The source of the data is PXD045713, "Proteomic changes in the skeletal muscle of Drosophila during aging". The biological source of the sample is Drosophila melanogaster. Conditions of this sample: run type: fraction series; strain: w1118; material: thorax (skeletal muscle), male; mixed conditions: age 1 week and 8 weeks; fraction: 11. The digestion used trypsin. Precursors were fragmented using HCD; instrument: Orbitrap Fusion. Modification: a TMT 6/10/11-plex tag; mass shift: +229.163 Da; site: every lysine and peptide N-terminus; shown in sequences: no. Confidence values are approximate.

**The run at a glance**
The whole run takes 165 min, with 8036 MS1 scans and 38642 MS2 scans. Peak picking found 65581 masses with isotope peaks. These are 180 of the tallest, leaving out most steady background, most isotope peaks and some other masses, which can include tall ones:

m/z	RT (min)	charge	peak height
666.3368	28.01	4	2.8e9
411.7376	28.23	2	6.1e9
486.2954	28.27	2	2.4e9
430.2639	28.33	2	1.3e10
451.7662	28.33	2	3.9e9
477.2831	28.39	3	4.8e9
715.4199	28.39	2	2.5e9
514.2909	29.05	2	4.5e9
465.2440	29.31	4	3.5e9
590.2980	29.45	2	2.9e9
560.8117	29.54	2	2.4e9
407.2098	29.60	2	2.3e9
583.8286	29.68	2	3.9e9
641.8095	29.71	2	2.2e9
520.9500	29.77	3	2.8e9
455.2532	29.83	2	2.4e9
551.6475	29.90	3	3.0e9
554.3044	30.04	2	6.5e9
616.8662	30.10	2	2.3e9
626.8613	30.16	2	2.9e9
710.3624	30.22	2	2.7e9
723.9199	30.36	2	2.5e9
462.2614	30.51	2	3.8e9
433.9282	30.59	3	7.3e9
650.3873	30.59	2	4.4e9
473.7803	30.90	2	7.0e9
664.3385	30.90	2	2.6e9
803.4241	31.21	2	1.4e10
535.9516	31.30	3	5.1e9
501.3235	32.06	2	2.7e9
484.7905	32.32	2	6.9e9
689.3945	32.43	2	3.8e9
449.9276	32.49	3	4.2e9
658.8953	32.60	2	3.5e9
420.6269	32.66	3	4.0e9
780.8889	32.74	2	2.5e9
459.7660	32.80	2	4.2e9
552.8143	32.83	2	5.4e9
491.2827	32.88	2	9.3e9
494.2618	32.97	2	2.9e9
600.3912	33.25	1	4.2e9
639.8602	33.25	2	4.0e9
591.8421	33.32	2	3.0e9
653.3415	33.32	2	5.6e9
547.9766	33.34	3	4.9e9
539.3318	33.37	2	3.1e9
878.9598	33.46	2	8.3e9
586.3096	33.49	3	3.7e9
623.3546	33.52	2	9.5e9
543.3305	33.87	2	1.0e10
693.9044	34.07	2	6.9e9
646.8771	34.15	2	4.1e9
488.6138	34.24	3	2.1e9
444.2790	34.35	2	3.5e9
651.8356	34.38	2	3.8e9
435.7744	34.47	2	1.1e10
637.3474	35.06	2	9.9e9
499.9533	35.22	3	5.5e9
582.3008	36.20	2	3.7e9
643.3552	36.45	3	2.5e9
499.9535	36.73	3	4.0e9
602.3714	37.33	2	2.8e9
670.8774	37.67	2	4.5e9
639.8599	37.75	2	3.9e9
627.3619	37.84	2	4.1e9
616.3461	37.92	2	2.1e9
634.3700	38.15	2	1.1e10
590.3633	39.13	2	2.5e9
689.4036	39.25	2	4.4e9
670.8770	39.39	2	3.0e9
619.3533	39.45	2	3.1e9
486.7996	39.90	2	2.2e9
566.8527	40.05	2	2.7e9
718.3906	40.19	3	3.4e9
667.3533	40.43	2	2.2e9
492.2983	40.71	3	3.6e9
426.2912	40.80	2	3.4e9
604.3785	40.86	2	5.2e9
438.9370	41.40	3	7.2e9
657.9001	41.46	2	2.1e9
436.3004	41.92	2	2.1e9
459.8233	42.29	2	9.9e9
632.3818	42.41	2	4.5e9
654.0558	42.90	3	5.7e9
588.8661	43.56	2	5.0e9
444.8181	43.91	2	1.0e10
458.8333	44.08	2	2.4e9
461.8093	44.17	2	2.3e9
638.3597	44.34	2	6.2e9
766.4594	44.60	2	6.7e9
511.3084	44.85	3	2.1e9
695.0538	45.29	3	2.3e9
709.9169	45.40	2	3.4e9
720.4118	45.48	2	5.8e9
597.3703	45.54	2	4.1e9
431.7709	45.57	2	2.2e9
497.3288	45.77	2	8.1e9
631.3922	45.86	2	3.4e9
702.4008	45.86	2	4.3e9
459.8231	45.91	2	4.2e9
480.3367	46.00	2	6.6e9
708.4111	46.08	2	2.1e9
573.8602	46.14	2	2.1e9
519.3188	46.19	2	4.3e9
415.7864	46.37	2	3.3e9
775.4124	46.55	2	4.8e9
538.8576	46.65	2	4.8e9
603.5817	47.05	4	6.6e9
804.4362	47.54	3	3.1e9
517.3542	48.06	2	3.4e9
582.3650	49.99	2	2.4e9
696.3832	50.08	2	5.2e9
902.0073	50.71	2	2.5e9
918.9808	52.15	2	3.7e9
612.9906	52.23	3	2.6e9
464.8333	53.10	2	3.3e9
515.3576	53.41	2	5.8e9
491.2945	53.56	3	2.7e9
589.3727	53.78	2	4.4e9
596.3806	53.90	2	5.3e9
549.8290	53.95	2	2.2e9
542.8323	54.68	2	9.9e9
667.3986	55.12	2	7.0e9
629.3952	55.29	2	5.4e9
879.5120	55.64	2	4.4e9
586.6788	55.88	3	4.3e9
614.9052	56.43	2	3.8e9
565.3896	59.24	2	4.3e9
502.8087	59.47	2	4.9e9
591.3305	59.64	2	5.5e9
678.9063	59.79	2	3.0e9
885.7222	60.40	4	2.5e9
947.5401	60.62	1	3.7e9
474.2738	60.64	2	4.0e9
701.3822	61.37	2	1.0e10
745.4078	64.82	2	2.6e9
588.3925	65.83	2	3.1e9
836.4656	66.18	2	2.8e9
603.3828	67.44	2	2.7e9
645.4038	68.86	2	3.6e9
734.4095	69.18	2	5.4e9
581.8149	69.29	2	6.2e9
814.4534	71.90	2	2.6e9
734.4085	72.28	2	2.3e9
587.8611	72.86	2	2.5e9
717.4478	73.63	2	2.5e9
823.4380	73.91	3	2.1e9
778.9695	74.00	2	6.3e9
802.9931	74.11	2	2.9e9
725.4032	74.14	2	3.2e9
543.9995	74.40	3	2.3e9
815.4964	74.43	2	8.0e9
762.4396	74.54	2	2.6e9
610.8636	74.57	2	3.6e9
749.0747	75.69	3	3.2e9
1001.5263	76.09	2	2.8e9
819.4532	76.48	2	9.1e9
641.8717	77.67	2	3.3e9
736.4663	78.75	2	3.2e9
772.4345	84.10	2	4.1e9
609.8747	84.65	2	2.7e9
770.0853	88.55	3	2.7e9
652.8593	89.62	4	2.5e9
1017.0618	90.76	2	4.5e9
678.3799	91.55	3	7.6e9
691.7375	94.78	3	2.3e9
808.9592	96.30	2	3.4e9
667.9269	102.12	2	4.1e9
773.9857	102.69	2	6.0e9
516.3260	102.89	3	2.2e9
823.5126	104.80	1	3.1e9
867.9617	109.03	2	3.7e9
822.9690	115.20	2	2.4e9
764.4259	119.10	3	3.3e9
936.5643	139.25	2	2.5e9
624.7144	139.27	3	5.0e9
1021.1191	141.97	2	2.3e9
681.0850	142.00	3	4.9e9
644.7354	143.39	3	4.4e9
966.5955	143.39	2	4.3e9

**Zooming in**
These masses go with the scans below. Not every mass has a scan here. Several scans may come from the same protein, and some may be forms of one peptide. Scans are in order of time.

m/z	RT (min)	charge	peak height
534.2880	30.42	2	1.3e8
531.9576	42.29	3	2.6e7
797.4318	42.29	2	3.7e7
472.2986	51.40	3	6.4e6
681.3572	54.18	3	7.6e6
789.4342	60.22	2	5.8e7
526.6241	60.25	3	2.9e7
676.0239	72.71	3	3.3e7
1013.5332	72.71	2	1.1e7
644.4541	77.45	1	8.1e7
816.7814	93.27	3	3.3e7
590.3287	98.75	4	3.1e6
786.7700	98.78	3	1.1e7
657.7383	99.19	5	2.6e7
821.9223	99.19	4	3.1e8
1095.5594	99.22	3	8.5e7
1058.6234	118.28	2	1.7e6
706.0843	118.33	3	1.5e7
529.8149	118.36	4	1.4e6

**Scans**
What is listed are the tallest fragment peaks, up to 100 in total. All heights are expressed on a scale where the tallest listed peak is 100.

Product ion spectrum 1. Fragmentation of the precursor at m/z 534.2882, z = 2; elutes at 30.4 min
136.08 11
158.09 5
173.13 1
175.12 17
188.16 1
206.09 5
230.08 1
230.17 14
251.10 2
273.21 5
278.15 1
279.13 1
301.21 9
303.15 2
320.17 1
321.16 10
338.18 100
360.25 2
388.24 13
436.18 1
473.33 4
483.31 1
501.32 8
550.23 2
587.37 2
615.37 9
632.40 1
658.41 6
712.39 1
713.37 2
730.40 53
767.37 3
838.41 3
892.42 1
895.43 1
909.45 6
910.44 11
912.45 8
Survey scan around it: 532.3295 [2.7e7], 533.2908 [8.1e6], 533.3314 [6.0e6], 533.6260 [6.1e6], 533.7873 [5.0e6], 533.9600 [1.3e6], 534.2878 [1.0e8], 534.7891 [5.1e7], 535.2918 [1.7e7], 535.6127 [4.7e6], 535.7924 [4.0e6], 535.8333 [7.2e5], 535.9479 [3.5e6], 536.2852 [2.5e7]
Proposed peptide: ASINDYR
P(correct): 0.99
From: Transferrin 2 (Tsf2, Q9VTZ5)
Assignments: 175.12 is y1+, 338.18 is y2+, 767.37 is y6+, 301.21 is b1+, 388.24 is b2+, 501.32 is b3+, 615.37 is b4+, 730.40 is b5+, 158.09 is y1-NH3+, 320.17 is y2-H2O+, 321.16 is y2-NH3+, 436.18 is y3-NH3+, 550.23 is y4-NH3+, 483.31 is b3-H2O+, 712.39 is b5-H2O+, 713.37 is b5-NH3+, 273.21 is a1+, 360.25 is a2+, 473.33 is a3+, 587.37 is a4+, 230.08 is ND internal, 136.08 is Imm-Y, 230.17 is whole tag

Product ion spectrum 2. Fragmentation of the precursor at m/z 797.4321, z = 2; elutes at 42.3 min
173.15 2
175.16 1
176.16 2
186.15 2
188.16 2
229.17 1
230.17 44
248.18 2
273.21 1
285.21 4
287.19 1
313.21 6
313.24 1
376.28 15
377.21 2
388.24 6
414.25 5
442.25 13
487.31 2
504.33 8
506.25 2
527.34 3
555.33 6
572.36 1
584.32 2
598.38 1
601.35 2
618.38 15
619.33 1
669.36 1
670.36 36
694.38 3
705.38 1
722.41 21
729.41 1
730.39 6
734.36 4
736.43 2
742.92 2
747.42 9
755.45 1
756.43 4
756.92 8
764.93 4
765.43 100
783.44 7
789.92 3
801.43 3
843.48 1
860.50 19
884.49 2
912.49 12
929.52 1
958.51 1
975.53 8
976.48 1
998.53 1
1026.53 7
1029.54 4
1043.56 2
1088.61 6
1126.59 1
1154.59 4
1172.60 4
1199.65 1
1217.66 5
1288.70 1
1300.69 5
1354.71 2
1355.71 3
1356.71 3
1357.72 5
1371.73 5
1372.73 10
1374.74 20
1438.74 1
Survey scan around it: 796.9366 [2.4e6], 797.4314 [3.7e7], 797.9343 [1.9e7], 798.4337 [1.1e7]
Proposed peptide: M[+15.9949]ELDLENQK
P(correct): 0.99
From: Short-chain dehydrogenase/reductase 3 (Dmel\CG13833, Q9VCS2)
Assignments: 376.28 is y1+, 504.33 is y2+, 618.38 is y3+, 747.42 is y4+, 860.50 is y5+, 975.53 is y6+, 1088.61 is y7+, 1217.66 is y8+, 377.21 is b1+, 506.25 is b2+, 619.33 is b3+, 734.36 is b4+, 976.48 is b6+, 487.31 is y2-NH3+, 601.35 is y3-NH3+, 729.41 is y4-H2O+, 730.39 is y4-NH3+, 843.48 is y5-NH3+, 958.51 is y6-NH3+, 1199.65 is y8-H2O+, 442.25 is b2-CH4SO+, 555.33 is b3-CH4SO+, 670.36 is b4-CH4SO+, 783.44 is b5-CH4SO+, 912.49 is b6-CH4SO+, 1026.53 is b7-CH4SO+, 1154.59 is b8-CH4SO+, 765.43 is prec-CH4SO++, 230.17 is whole tag

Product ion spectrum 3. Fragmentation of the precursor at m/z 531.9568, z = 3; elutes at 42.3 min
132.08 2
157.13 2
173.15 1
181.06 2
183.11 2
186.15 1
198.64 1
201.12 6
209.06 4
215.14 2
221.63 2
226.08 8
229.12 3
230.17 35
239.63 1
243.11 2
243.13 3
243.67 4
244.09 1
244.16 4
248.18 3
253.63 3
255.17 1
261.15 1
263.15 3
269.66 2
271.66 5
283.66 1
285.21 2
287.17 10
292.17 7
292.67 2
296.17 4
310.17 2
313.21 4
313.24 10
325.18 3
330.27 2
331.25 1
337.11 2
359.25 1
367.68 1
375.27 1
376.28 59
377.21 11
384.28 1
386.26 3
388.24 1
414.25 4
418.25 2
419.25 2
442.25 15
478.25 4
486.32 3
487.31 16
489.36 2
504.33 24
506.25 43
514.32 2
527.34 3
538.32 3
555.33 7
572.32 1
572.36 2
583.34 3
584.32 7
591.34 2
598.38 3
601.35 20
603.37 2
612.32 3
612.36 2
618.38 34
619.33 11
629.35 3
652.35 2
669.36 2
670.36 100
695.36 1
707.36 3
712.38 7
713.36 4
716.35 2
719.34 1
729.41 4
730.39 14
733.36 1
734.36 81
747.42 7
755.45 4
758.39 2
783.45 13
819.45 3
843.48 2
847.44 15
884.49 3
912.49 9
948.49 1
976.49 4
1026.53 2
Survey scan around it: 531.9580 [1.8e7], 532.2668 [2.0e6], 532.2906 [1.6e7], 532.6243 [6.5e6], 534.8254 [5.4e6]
The same neutral mass as scan 2, in a different charge state and at about the same time. Recurring here: scan 2's b2+, b3+, b4+, b6+, y1+, y2+, y3+ and y4+.
Proposed peptide: M[+15.9949]ELDLENQK
P(correct): 0.99
From: Short-chain dehydrogenase/reductase 3 (Dmel\CG13833, Q9VCS2)
Assignments: 376.28 is y1+, 504.33 is y2+, 618.38 is y3+, 747.42 is y4+, 377.21 is b1+, 506.25 is b2+, 619.33 is b3+, 734.36 is b4+, 847.44 is b5+, 976.49 is b6+, 359.25 is y1-NH3+, 486.32 is y2-H2O+, 487.31 is y2-NH3+, 244.16 is y2-NH3++, 601.35 is y3-NH3+, 729.41 is y4-H2O+, 730.39 is y4-NH3+, 843.48 is y5-NH3+, 442.25 is b2-CH4SO+, 555.33 is b3-CH4SO+, 670.36 is b4-CH4SO+, 716.35 is b4-H2O+, 783.45 is b5-CH4SO+, 912.49 is b6-CH4SO+, 1026.53 is b7-CH4SO+, 478.25 is a2+, 591.34 is a3+, 819.45 is a5+, 948.49 is a6+, 201.12 is LD-CO internal, 215.14 is EL-CO internal, 226.08 is EN-H2O internal, 229.12 is LD internal, 243.11 is NQ internal, 243.13 is EL internal, 244.09 is EN internal, 230.17 is whole tag

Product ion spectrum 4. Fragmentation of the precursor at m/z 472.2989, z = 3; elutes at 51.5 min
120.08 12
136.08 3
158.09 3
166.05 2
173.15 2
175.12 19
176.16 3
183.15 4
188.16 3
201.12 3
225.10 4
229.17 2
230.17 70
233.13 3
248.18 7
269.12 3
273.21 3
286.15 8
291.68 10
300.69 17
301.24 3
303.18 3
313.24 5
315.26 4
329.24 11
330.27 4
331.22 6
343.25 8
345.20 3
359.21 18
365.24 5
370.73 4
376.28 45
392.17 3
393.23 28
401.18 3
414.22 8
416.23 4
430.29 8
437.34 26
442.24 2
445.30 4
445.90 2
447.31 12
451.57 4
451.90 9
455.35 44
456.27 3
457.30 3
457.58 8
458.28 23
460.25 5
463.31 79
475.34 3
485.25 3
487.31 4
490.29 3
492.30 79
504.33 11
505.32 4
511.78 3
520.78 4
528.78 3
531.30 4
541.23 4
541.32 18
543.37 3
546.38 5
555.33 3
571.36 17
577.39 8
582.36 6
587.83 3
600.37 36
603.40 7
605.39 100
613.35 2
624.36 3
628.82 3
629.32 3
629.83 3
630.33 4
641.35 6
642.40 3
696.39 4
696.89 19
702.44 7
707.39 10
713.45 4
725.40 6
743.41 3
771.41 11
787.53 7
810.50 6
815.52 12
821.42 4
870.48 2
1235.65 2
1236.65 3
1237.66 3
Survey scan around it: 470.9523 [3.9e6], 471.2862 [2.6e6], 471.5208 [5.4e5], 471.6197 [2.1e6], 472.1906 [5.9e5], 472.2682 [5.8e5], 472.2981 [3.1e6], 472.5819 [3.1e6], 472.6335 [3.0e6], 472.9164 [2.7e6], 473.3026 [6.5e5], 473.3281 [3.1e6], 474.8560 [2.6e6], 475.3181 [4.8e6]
Proposed peptide: YVIPIHSK
P(correct): 0.98
From: Enhancer of mRNA-decapping protein 3 (Edc3, Q9VVI2)
Assignments: 376.28 is y1+, 463.31 is y2+, 600.37 is y3+, 300.69 is y3++, 713.45 is y4+, 810.50 is y5+, 393.23 is b1+, 492.30 is b2+, 605.39 is b3+, 702.44 is b4+, 815.52 is b5+, 445.30 is y2-H2O+, 582.36 is y3-H2O+, 291.68 is y3-H2O++, 365.24 is a1+, 577.39 is a3+, 787.53 is a5+, 225.10 is HS internal, 136.08 is Imm-Y, 230.17 is whole tag

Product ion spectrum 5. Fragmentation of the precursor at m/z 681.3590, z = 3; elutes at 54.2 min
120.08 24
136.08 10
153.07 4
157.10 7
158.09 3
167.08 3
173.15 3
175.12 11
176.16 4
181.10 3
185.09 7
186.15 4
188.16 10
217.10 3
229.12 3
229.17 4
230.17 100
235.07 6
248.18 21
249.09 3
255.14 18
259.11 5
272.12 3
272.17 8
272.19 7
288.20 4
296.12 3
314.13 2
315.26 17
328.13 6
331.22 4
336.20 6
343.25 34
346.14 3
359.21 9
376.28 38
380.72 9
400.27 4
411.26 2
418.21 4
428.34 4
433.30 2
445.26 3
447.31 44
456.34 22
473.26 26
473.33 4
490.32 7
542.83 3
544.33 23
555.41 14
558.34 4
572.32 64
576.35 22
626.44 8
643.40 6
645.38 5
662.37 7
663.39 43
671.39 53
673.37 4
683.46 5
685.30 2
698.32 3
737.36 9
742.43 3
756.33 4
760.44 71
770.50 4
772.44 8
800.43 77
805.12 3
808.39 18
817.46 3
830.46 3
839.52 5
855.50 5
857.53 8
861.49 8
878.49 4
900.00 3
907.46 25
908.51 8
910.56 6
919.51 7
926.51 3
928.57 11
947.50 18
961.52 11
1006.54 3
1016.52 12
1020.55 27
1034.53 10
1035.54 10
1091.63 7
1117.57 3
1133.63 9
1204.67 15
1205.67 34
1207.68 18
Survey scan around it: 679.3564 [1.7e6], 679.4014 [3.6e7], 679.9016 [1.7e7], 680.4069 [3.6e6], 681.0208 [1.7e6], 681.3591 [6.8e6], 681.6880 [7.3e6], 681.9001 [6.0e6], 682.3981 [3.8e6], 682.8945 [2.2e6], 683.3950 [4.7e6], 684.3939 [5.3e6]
Proposed peptide: ENVVEFSM[+15.9949]TPSEAK
P(correct): 0.90
From: Armadillo repeat-containing protein 6 homolog (CG5721, Q7K486)
Assignments: 376.28 is y1+, 447.31 is y2+, 576.35 is y3+, 663.39 is y4+, 760.44 is y5+, 380.72 is y5++, 861.49 is y6+, 359.21 is b1+, 473.26 is b2+, 572.32 is b3+, 671.39 is b4+, 800.43 is b5+, 947.50 is b6+, 1034.53 is b7+, 558.34 is y3-H2O+, 645.38 is y4-H2O+, 742.43 is y5-H2O+, 1016.52 is b7-H2O+, 1117.57 is b8-CH4SO+, 331.22 is a1+, 445.26 is a2+, 544.33 is a3+, 643.40 is a4+, 772.44 is a5+, 919.51 is a6+, 1006.54 is a7+, 157.10 is PS-CO internal, 167.08 is PS-H2O internal, 185.09 is PS internal, 229.12 is VE internal, 235.07 is SM[+15.9949] internal, 249.09 is M[+15.9949]T internal, 296.12 is PSE-H2O internal, 314.13 is PSE internal, 120.08 is Imm-F, 230.17 is whole tag, 1035.54 is b7+ M+1

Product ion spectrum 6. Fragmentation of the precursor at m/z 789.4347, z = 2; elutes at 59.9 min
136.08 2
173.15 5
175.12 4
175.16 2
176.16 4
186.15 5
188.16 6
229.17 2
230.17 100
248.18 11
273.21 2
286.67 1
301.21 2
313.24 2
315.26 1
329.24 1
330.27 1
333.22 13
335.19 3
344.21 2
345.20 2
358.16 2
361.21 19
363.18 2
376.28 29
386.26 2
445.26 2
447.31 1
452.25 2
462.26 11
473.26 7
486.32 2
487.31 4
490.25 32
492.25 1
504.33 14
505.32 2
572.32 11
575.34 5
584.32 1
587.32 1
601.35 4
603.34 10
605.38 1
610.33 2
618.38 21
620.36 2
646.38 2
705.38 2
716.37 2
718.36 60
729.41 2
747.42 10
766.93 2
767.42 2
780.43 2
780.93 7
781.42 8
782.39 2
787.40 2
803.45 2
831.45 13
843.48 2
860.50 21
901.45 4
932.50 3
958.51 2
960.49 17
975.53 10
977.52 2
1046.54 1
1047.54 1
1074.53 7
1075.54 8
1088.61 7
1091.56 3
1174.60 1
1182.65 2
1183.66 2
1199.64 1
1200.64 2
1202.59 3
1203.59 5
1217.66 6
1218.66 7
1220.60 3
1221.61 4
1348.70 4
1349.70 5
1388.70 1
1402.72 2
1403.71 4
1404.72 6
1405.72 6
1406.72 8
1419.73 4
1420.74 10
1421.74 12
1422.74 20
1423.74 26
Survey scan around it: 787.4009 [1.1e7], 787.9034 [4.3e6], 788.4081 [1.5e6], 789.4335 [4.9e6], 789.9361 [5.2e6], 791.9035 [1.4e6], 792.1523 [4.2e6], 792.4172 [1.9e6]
Compared with scan 3, this peptide measures about 15.99 Da lighter. The peaks in common include that scan's y1+, y2+, y3+ and y4+. Moved by the same mass: that scan's b1+ to 361.21, b2+ to 490.25, b3+ to 603.34, b4+ to 718.36, b5+ to 831.45.
Proposed peptide: MELDLENQK
P(correct): 0.99
From: Short-chain dehydrogenase/reductase 3 (Dmel\CG13833, Q9VCS2)
Assignments: 376.28 is y1+, 504.33 is y2+, 618.38 is y3+, 747.42 is y4+, 860.50 is y5+, 975.53 is y6+, 1088.61 is y7+, 1217.66 is y8+, 361.21 is b1+, 490.25 is b2+, 603.34 is b3+, 718.36 is b4+, 831.45 is b5+, 960.49 is b6+, 1074.53 is b7+, 1202.59 is b8+, 486.32 is y2-H2O+, 487.31 is y2-NH3+, 601.35 is y3-NH3+, 729.41 is y4-H2O+, 843.48 is y5-NH3+, 958.51 is y6-NH3+, 1199.64 is y8-H2O+, 333.22 is a1+, 462.26 is a2+, 575.34 is a3+, 803.45 is a5+, 932.50 is a6+, 1046.54 is a7+, 1174.60 is a8+, 780.43 is prec-H2O++, 780.93 is prec-NH3++, 358.16 is ELD internal, 230.17 is whole tag, 781.42 is prec-NH3++ M+1, 1047.54 is a7+ M+1, 1075.54 is b7+ M+1, 1200.64 is y8-H2O+ M+1, 1218.66 is y8+ M+1

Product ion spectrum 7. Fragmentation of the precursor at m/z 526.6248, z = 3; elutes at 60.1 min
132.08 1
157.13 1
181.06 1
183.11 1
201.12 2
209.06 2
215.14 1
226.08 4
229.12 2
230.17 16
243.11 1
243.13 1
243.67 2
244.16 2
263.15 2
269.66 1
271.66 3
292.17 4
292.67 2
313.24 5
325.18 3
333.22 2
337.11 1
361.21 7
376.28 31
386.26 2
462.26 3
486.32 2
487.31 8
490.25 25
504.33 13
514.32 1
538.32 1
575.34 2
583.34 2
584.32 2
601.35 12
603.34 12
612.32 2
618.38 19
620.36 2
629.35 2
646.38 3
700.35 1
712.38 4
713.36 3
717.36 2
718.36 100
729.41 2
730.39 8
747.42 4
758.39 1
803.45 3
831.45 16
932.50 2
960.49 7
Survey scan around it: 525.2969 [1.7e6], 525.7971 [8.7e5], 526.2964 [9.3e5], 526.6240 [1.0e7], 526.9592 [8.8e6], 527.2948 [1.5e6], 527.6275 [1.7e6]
Same neutral mass as scan 6, at another charge and at about the same time. The peaks in common include that scan's b3+, b4+, b5+, b6+, y1+, y2+, y3+ and y4+.
Proposed peptide: MELDLENQK
P(correct): 0.99
From: Short-chain dehydrogenase/reductase 3 (Dmel\CG13833, Q9VCS2)
Assignments: 376.28 is y1+, 504.33 is y2+, 618.38 is y3+, 747.42 is y4+, 361.21 is b1+, 490.25 is b2+, 603.34 is b3+, 718.36 is b4+, 831.45 is b5+, 960.49 is b6+, 486.32 is y2-H2O+, 487.31 is y2-NH3+, 244.16 is y2-NH3++, 601.35 is y3-NH3+, 729.41 is y4-H2O+, 730.39 is y4-NH3+, 700.35 is b4-H2O+, 333.22 is a1+, 462.26 is a2+, 575.34 is a3+, 803.45 is a5+, 932.50 is a6+, 201.12 is LD-CO internal, 215.14 is EL-CO internal, 229.12 is LD internal, 243.11 is NQ internal, 243.13 is EL internal, 230.17 is whole tag

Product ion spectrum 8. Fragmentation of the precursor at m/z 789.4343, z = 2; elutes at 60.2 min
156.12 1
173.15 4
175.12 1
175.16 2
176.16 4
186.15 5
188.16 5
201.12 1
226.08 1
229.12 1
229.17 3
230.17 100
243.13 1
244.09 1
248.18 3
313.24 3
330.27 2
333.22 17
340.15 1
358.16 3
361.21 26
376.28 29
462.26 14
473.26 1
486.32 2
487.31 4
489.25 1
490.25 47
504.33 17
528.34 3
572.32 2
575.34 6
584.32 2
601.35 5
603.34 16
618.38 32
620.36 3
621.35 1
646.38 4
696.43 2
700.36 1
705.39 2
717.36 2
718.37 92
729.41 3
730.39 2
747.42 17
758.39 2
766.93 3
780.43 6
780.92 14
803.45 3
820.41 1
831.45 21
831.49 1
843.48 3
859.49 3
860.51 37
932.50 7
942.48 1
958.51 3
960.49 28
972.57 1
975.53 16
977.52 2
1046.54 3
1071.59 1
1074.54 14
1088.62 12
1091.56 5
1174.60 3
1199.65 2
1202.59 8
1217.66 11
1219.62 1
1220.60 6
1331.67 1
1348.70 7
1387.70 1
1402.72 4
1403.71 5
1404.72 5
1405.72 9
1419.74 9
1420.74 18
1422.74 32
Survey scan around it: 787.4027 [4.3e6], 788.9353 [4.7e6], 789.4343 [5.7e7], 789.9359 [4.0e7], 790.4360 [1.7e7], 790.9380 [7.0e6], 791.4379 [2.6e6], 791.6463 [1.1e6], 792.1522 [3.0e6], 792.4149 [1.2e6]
Same precursor as scan 6 and at about the same time. Shared peaks include that scan's y1+, y2+, y3+, y4+, y5+, y6+, y7+ and y8+.
Proposed peptide: MELDLENQK
P(correct): 0.99
From: Short-chain dehydrogenase/reductase 3 (Dmel\CG13833, Q9VCS2)
Assignments: 376.28 is y1+, 504.33 is y2+, 618.38 is y3+, 747.42 is y4+, 860.51 is y5+, 975.53 is y6+, 1088.62 is y7+, 1217.66 is y8+, 361.21 is b1+, 490.25 is b2+, 603.34 is b3+, 718.37 is b4+, 831.45 is b5+, 960.49 is b6+, 1074.54 is b7+, 1202.59 is b8+, 486.32 is y2-H2O+, 487.31 is y2-NH3+, 601.35 is y3-NH3+, 729.41 is y4-H2O+, 730.39 is y4-NH3+, 843.48 is y5-NH3+, 958.51 is y6-NH3+, 1071.59 is y7-NH3+, 1199.65 is y8-H2O+, 700.36 is b4-H2O+, 942.48 is b6-H2O+, 333.22 is a1+, 462.26 is a2+, 575.34 is a3+, 803.45 is a5+, 932.50 is a6+, 1046.54 is a7+, 1174.60 is a8+, 780.43 is prec-H2O++, 780.92 is prec-NH3++, 201.12 is LD-CO internal, 226.08 is EN-H2O internal, 229.12 is LD internal, 243.13 is EL internal, 244.09 is EN internal, 340.15 is ELD-H2O internal, 358.16 is ELD internal, 230.17 is whole tag

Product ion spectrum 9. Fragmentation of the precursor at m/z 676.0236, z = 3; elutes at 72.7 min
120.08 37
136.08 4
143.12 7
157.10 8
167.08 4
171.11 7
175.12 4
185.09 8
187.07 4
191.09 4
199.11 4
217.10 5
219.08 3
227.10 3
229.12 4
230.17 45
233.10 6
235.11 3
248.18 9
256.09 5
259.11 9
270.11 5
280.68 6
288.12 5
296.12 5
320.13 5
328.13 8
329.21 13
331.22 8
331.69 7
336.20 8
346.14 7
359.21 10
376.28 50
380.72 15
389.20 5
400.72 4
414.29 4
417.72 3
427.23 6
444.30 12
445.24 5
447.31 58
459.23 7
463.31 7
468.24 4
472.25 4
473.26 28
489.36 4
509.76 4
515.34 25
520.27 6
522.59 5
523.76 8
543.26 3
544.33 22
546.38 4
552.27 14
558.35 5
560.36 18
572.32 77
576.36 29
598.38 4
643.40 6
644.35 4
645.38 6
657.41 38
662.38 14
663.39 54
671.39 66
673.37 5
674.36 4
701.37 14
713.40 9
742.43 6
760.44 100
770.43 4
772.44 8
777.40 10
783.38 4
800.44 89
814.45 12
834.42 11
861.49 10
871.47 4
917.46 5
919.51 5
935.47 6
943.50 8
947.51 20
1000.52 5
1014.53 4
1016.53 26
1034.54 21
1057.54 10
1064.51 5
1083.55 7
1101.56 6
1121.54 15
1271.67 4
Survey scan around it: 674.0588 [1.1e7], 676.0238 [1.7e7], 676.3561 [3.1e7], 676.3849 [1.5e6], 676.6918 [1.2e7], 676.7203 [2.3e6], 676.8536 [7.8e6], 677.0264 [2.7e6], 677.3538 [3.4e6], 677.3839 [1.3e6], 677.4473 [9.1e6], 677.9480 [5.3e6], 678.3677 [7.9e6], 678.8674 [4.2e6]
Against scan 5, this peptide measures about 16.01 Da lighter. The peaks in common include that scan's b7+, y1+, y2+, y3+, y4+, y5+, y5++ and y6+.
Proposed peptide: ENVVEFSMTPSEAK
P(correct): 0.99
From: Armadillo repeat-containing protein 6 homolog (CG5721, Q7K486)
Assignments: 376.28 is y1+, 447.31 is y2+, 576.36 is y3+, 663.39 is y4+, 760.44 is y5+, 380.72 is y5++, 861.49 is y6+, 777.40 is y12++, 834.42 is y13++, 359.21 is b1+, 473.26 is b2+, 572.32 is b3+, 671.39 is b4+, 800.44 is b5+, 947.51 is b6+, 1034.54 is b7+, 558.35 is y3-H2O+, 645.38 is y4-H2O+, 742.43 is y5-H2O+, 1016.53 is b7-H2O+, 331.22 is a1+, 544.33 is a3+, 643.40 is a4+, 772.44 is a5+, 919.51 is a6+, 157.10 is PS-CO internal, 167.08 is PS-H2O internal, 171.11 is TP-CO internal, 185.09 is PS internal, 191.09 is SM-CO internal, 199.11 is TP internal, 217.10 is FS-H2O internal, 219.08 is SM internal, 229.12 is VE internal, 233.10 is MT internal, 235.11 is FS internal, 270.11 is SEA-H2O internal, 288.12 is SEA internal, 320.13 is SMT internal, 120.08 is Imm-F, 230.17 is whole tag

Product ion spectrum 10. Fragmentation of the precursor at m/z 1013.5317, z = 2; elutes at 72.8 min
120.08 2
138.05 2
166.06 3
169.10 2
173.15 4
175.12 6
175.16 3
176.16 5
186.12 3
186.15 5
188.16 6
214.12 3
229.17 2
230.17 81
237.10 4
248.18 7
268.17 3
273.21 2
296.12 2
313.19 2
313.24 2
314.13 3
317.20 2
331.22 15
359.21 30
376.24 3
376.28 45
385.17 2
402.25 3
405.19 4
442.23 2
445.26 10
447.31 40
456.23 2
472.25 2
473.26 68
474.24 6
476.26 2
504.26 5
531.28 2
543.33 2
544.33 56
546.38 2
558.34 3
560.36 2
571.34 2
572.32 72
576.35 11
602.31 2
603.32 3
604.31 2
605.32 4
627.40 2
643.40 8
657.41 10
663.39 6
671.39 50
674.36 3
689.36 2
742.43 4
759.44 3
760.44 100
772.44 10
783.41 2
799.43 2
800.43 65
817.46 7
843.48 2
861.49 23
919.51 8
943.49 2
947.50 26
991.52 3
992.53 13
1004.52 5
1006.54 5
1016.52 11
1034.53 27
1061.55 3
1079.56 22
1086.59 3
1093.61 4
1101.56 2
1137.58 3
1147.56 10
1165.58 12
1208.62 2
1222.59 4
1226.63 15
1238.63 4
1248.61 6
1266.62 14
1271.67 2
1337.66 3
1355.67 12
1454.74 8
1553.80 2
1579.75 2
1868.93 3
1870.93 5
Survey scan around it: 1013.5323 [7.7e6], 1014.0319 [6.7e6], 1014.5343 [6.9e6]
The same neutral mass as scan 9, in a different charge state and at about the same time. Recurring here: scan 9's b6+, b7+, y1+, y2+, y3+, y4+, y5+ and y6+.
Proposed peptide: ENVVEFSMTPSEAK
P(correct): 0.99
From: Armadillo repeat-containing protein 6 homolog (CG5721, Q7K486)
Assignments: 376.28 is y1+, 447.31 is y2+, 576.35 is y3+, 663.39 is y4+, 760.44 is y5+, 861.49 is y6+, 992.53 is y7+, 1079.56 is y8+, 1226.63 is y9+, 1355.67 is y10+, 1454.74 is y11+, 1553.80 is y12+, 359.21 is b1+, 473.26 is b2+, 572.32 is b3+, 671.39 is b4+, 800.43 is b5+, 947.50 is b6+, 1034.53 is b7+, 1165.58 is b8+, 1266.62 is b9+, 1579.75 is b12+, 558.34 is y3-H2O+, 742.43 is y5-H2O+, 843.48 is y6-H2O+, 1061.55 is y8-H2O+, 531.28 is y8-H2O++, 1208.62 is y9-H2O+, 1337.66 is y10-H2O+, 456.23 is b2-NH3+, 783.41 is b5-NH3+, 1016.52 is b7-H2O+, 1147.56 is b8-H2O+, 1248.61 is b9-H2O+, 331.22 is a1+, 445.26 is a2+, 544.33 is a3+, 643.40 is a4+, 772.44 is a5+, 919.51 is a6+, 1006.54 is a7+, 1137.58 is a8+, 1238.63 is a9+, 1004.52 is prec-H2O++, 186.12 is NV-CO internal, 214.12 is NV internal, 296.12 is PSE-H2O internal, 313.19 is NVV internal, 314.13 is PSE internal, 385.17 is PSEA internal, 442.23 is NVVE internal, 120.08 is Imm-F, 230.17 is whole tag

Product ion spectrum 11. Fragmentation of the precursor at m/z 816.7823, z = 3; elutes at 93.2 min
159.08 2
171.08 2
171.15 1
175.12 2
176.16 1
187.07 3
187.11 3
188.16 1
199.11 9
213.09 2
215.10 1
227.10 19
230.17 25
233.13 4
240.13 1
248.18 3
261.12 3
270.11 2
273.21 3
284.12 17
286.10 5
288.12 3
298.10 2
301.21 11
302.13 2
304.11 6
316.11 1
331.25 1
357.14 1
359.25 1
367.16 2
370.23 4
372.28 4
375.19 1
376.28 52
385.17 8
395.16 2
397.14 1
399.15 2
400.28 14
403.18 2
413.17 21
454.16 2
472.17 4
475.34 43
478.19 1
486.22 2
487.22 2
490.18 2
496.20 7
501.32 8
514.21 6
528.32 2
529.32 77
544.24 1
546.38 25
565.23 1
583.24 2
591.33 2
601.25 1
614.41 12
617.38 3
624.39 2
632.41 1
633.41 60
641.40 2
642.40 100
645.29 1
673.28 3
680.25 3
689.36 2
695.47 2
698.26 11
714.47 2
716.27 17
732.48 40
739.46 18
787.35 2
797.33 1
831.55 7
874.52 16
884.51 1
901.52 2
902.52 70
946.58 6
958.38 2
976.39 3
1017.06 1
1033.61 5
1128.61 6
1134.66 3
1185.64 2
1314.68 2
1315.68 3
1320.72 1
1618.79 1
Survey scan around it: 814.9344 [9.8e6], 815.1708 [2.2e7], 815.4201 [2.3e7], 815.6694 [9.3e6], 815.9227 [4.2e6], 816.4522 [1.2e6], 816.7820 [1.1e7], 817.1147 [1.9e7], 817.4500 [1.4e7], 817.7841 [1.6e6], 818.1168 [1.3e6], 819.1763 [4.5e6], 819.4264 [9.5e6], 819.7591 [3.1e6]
Proposed peptide: AVEIPYPEGETSDVVSAVK
P(correct): 0.99
From: Putative hydroxypyruvate isomerase (Gip, P36951)
Assignments: 376.28 is y1+, 475.34 is y2+, 546.38 is y3+, 633.41 is y4+, 732.48 is y5+, 831.55 is y6+, 946.58 is y7+, 1033.61 is y8+, 1134.66 is y9+, 1320.72 is y11+, 301.21 is b1+, 400.28 is b2+, 529.32 is b3+, 642.40 is b4+, 739.46 is b5+, 902.52 is b6+, 1128.61 is b8+, 1185.64 is b9+, 1314.68 is b10+, 359.25 is y1-NH3+, 714.47 is y5-H2O+, 624.39 is b4-H2O+, 884.51 is b6-H2O+, 273.21 is a1+, 372.28 is a2+, 501.32 is a3+, 614.41 is a4+, 874.52 is a6+, 159.08 is SA internal, 187.07 is EG internal, 187.11 is VS internal, 199.11 is PE-CO internal, 215.10 is DV internal, 227.10 is PE internal, 233.13 is PY-CO internal, 261.12 is PY internal, 270.11 is GET-H2O internal, 284.12 is PEG internal, 286.10 is TSD-H2O internal, 288.12 is GET internal, 298.10 is EGE-H2O internal, 302.13 is SDV internal, 304.11 is TSD internal, 316.11 is EGE internal, 403.18 is TSDV internal, 413.17 is PEGE internal, 487.22 is PYPE internal, 514.21 is PEGET internal, 544.24 is PYPEG internal, 601.25 is PEGETS internal, 673.28 is PYPEGE internal, 230.17 is whole tag, 1315.68 is b10+ M+1

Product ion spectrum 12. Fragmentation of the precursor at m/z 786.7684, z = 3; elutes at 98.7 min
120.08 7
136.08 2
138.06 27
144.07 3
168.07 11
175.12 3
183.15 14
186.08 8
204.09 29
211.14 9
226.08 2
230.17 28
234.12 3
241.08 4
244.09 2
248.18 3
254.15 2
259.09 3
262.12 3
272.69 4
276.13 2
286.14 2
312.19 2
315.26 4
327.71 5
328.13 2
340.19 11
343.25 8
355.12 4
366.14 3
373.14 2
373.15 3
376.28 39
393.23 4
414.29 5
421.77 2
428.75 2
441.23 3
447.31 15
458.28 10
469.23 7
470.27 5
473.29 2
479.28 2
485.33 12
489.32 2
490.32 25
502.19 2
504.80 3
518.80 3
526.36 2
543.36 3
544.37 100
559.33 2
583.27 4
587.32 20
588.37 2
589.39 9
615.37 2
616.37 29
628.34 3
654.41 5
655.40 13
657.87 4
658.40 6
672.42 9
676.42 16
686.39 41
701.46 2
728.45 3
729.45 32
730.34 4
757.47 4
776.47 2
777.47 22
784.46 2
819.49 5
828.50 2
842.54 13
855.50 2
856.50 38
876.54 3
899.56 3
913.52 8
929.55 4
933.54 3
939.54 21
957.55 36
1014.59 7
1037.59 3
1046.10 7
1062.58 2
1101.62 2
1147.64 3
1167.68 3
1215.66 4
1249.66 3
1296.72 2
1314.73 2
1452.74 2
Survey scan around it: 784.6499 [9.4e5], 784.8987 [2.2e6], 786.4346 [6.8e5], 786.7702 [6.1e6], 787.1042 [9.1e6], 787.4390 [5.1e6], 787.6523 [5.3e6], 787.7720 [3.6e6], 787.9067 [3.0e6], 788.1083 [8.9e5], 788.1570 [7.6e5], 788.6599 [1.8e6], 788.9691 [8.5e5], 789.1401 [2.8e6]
Proposed peptide: IDEVVATPIEENFQPAK
P(correct): 0.99
From: Acyl-CoA synthetase X1 R (Acsx1R, Q9VDU3)
Assignments: 376.28 is y1+, 447.31 is y2+, 544.37 is y3+, 272.69 is y3++, 672.42 is y4+, 819.49 is y5+, 933.54 is y6+, 1062.58 is y7+, 343.25 is b1+, 458.28 is b2+, 587.32 is b3+, 686.39 is b4+, 856.50 is b6+, 957.55 is b7+, 1167.68 is b9+, 1296.72 is b10+, 526.36 is y3-H2O+, 654.41 is y4-H2O+, 655.40 is y4-NH3+, 939.54 is b7-H2O+, 315.26 is a1+, 559.33 is a3+, 658.40 is a4+, 828.50 is a6+, 929.55 is a7+, 183.15 is PI-CO internal, 211.14 is PI internal, 226.08 is EN-H2O internal, 234.12 is NF-CO internal, 241.08 is EE-H2O internal, 244.09 is EN internal, 259.09 is EE internal, 262.12 is NF internal, 276.13 is FQ internal, 312.19 is TPI internal, 340.19 is PIE internal, 355.12 is EEN-H2O internal, 373.14 is EEN internal, 441.23 is TPIE internal, 469.23 is PIEE internal, 583.27 is PIEEN internal, 730.34 is PIEENF internal, 120.08 is Imm-F, 230.17 is whole tag

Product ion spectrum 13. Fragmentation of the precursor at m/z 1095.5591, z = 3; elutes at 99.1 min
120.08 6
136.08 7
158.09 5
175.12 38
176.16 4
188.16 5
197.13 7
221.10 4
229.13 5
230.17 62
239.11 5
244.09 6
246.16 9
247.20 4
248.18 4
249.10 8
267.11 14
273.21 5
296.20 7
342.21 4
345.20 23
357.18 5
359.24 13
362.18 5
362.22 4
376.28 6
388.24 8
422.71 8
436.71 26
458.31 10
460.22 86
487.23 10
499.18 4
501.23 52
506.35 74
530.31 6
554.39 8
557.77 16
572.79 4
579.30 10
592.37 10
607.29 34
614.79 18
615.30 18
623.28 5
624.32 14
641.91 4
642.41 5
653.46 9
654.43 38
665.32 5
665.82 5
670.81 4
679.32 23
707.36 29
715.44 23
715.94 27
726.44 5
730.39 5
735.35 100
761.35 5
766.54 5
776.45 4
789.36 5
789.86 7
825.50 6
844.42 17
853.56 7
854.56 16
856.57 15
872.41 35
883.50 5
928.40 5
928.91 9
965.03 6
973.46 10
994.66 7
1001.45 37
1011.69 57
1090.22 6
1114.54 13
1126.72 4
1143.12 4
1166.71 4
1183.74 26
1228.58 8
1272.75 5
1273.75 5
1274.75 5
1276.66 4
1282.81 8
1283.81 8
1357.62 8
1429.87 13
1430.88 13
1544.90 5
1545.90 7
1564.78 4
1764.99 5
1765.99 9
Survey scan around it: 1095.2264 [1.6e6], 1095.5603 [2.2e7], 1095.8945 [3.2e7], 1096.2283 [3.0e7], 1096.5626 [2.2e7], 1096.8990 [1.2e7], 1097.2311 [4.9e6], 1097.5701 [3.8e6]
Proposed peptide: DDFQHELNEYGYDFVGDKPVVLAR
P(correct): 0.99
From: Protein disulfide-isomerase (Q9TWZ1)
Assignments: 175.12 is y1+, 246.16 is y2+, 359.24 is y3+, 458.31 is y4+, 654.43 is y6+, 1011.69 is y7+, 506.35 is y7++, 1126.72 is y8+, 1183.74 is y9+, 592.37 is y9++, 1282.81 is y10+, 641.91 is y10++, 1429.87 is y11+, 715.44 is y11++, 1544.90 is y12+, 1764.99 is y14+, 345.20 is b1+, 460.22 is b2+, 607.29 is b3+, 735.35 is b4+, 872.41 is b5+, 436.71 is b5++, 1001.45 is b6+, 501.23 is b6++, 1114.54 is b7+, 557.77 is b7++, 1228.58 is b8+, 614.79 is b8++, 1357.62 is b9+, 679.32 is b9++, 789.36 is b11++, 928.40 is b13++, 158.09 is y1-NH3+, 229.13 is y2-NH3+, 342.21 is y3-NH3+, 994.66 is y7-NH3+, 1166.71 is y9-NH3+, 670.81 is b9-NH3++, 579.30 is a3+, 707.36 is a4+, 844.42 is a5+, 973.46 is a6+, 197.13 is PV internal, 239.11 is HE-CO internal, 244.09 is NE internal, 249.10 is HE-H2O internal, 267.11 is HE internal, 296.20 is PVV internal, 357.18 is ELN internal, 499.18 is YGYD internal, 530.31 is GDK internal, 554.39 is KPV internal, 653.46 is KPVV internal, 120.08 is Imm-F, 136.08 is Imm-Y, 230.17 is whole tag, 615.30 is b8++ M+1, 642.41 is y10++ M+1, 715.94 is y11++ M+1, 789.86 is b11++ M+1, 928.91 is b13++ M+1, 1283.81 is y10+ M+1, 1430.88 is y11+ M+1, 1545.90 is y12+ M+1, 1765.99 is y14+ M+1

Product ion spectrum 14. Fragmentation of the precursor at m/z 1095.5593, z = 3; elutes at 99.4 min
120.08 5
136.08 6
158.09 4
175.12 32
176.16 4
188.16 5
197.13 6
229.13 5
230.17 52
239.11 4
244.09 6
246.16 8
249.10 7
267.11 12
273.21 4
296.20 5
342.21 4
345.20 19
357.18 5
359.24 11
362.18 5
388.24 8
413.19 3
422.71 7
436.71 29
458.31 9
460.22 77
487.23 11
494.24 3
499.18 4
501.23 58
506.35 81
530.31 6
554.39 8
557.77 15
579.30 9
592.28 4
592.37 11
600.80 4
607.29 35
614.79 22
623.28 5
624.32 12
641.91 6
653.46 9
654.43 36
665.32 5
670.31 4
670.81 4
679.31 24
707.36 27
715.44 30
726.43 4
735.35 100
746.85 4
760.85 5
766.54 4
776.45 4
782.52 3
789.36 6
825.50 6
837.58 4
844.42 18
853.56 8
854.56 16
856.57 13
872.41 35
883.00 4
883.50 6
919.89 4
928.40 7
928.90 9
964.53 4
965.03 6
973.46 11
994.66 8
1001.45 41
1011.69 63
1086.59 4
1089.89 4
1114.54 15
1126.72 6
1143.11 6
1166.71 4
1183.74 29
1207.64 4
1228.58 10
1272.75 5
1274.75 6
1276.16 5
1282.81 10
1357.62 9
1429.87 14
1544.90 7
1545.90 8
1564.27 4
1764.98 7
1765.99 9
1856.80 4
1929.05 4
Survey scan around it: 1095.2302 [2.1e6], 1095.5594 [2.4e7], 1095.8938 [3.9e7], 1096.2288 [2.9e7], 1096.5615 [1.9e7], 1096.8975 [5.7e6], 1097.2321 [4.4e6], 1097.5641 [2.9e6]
Same precursor as scan 13 and at about the same time. Recurring here: scan 13's y9+, y9++, y10+, y10++, y11+, y11++, y12+ and y14+.
Proposed peptide: DDFQHELNEYGYDFVGDKPVVLAR
P(correct): 0.99
From: Protein disulfide-isomerase (Q9TWZ1)
Assignments: 175.12 is y1+, 246.16 is y2+, 359.24 is y3+, 458.31 is y4+, 654.43 is y6+, 1011.69 is y7+, 506.35 is y7++, 1126.72 is y8+, 1183.74 is y9+, 592.37 is y9++, 1282.81 is y10+, 641.91 is y10++, 1429.87 is y11+, 715.44 is y11++, 1544.90 is y12+, 1764.98 is y14+, 883.00 is y14++, 964.53 is y15++, 345.20 is b1+, 460.22 is b2+, 607.29 is b3+, 735.35 is b4+, 872.41 is b5+, 436.71 is b5++, 1001.45 is b6+, 501.23 is b6++, 1114.54 is b7+, 557.77 is b7++, 1228.58 is b8+, 614.79 is b8++, 1357.62 is b9+, 679.31 is b9++, 760.85 is b10++, 789.36 is b11++, 928.40 is b13++, 158.09 is y1-NH3+, 229.13 is y2-NH3+, 342.21 is y3-NH3+, 994.66 is y7-NH3+, 1166.71 is y9-NH3+, 670.31 is b9-H2O++, 919.89 is b13-NH3++, 579.30 is a3+, 707.36 is a4+, 844.42 is a5+, 973.46 is a6+, 1089.89 is prec-NH3+++, 197.13 is PV internal, 239.11 is HE-CO internal, 244.09 is NE internal, 249.10 is HE-H2O internal, 267.11 is HE internal, 296.20 is PVV internal, 357.18 is ELN internal, 413.19 is FQH internal, 494.24 is HELN internal, 499.18 is YGYD internal, 530.31 is GDK internal, 554.39 is KPV internal, 653.46 is KPVV internal, 120.08 is Imm-F, 136.08 is Imm-Y, 230.17 is whole tag, 670.81 is b9-H2O++ M+1, 883.50 is y14++ M+1, 928.90 is b13++ M+1, 965.03 is y15++ M+1, 1545.90 is y12+ M+1, 1765.99 is y14+ M+1

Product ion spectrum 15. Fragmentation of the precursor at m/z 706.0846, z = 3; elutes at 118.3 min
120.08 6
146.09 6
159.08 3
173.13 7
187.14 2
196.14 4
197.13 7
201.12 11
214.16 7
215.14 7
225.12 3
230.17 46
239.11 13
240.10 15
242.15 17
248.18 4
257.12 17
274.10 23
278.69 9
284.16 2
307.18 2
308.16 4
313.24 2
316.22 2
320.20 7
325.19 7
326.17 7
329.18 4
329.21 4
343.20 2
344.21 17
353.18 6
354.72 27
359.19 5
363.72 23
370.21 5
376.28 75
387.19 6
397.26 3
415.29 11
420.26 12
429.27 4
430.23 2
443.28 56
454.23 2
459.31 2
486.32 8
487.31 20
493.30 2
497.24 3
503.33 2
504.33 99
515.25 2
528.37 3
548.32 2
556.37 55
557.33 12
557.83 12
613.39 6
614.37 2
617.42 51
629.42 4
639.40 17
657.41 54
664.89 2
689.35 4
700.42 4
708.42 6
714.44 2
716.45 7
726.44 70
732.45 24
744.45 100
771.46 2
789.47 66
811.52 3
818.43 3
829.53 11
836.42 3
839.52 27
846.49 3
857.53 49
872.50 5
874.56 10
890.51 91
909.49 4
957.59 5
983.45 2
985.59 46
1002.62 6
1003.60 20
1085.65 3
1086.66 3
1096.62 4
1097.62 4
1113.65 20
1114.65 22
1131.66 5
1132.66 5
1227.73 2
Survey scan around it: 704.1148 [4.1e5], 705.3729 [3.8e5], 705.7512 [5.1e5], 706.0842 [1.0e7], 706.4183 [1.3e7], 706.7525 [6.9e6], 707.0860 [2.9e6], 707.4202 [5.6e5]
Proposed peptide: NVLTSLQQITGDIQK
P(correct): 0.99
From: Coiled-coil domain-containing protein 22 homolog (CG9951, Q9VVB4)
Assignments: 376.28 is y1+, 504.33 is y2+, 617.42 is y3+, 732.45 is y4+, 789.47 is y5+, 890.51 is y6+, 1003.60 is y7+, 1131.66 is y8+, 344.21 is b1+, 443.28 is b2+, 556.37 is b3+, 657.41 is b4+, 744.45 is b5+, 857.53 is b6+, 985.59 is b7+, 1113.65 is b8+, 486.32 is y2-H2O+, 487.31 is y2-NH3+, 714.44 is y4-H2O+, 771.46 is y5-H2O+, 872.50 is y6-H2O+, 493.30 is y7-H2O++, 557.33 is y8-H2O++, 639.40 is b4-H2O+, 726.44 is b5-H2O+, 839.52 is b6-H2O+, 1096.62 is b8-NH3+, 316.22 is a1+, 415.29 is a2+, 528.37 is a3+, 629.42 is a4+, 716.45 is a5+, 829.53 is a6+, 957.59 is a7+, 1085.65 is a8+, 159.08 is TG internal, 173.13 is SL-CO internal, 187.14 is LT-CO internal, 197.13 is LT-H2O internal, 201.12 is SL internal, 214.16 is LQ-CO internal, 215.14 is LT internal, 242.15 is LQ internal, 257.12 is QQ internal, 274.10 is TGD internal, 325.19 is QIT-H2O internal, 329.18 is SLQ internal, 343.20 is QIT internal, 370.21 is LQQ internal, 387.19 is ITGD internal, 430.23 is TSLQ internal, 230.17 is whole tag, 557.83 is y8-H2O++ M+1, 1086.66 is a8+ M+1, 1097.62 is b8-NH3+ M+1, 1114.65 is b8+ M+1, 1132.66 is y8+ M+1

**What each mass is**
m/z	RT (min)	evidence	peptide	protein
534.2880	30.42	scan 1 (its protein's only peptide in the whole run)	ASINDYR	Tsf2 (rests on one peptide)
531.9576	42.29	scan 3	M[+15.9949]ELDLENQK	Short-chain dehydrogenase/reductase 3 (Q9VCS2)
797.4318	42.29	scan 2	M[+15.9949]ELDLENQK	Short-chain dehydrogenase/reductase 3 (Q9VCS2)
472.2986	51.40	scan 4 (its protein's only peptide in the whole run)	YVIPIHSK	Edc3 (rests on one peptide)
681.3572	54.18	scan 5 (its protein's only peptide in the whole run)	ENVVEFSM[+15.9949]TPSEAK	CG5721 (rests on one peptide)
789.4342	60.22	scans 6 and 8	MELDLENQK	Short-chain dehydrogenase/reductase 3 (Q9VCS2)
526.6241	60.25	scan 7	MELDLENQK	Short-chain dehydrogenase/reductase 3 (Q9VCS2)
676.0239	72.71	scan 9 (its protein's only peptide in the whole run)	ENVVEFSMTPSEAK	CG5721 (rests on one peptide)
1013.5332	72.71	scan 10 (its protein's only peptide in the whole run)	ENVVEFSMTPSEAK	CG5721 (rests on one peptide)
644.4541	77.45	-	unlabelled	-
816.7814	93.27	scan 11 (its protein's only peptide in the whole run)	AVEIPYPEGETSDVVSAVK	Gip (rests on one peptide)
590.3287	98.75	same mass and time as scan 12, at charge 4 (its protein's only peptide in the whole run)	IDEVVATPIEENFQPAK	Acsx1R (rests on one peptide)
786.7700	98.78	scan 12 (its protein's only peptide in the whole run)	IDEVVATPIEENFQPAK	Acsx1R (rests on one peptide)
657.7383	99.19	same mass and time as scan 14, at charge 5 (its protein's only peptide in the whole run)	DDFQHELNEYGYDFVGDKPVVLAR	Protein disulfide-isomerase (Q9TWZ1) (rests on one peptide)
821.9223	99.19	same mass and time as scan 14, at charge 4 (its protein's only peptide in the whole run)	DDFQHELNEYGYDFVGDKPVVLAR	Protein disulfide-isomerase (Q9TWZ1) (rests on one peptide)
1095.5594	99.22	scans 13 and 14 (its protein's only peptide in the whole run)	DDFQHELNEYGYDFVGDKPVVLAR	Protein disulfide-isomerase (Q9TWZ1) (rests on one peptide)
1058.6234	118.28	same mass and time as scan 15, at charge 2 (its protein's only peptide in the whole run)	NVLTSLQQITGDIQK	CG9951 (rests on one peptide)
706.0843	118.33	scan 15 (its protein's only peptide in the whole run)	NVLTSLQQITGDIQK	CG9951 (rests on one peptide)
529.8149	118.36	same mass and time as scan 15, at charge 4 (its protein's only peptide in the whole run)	NVLTSLQQITGDIQK	CG9951 (rests on one peptide)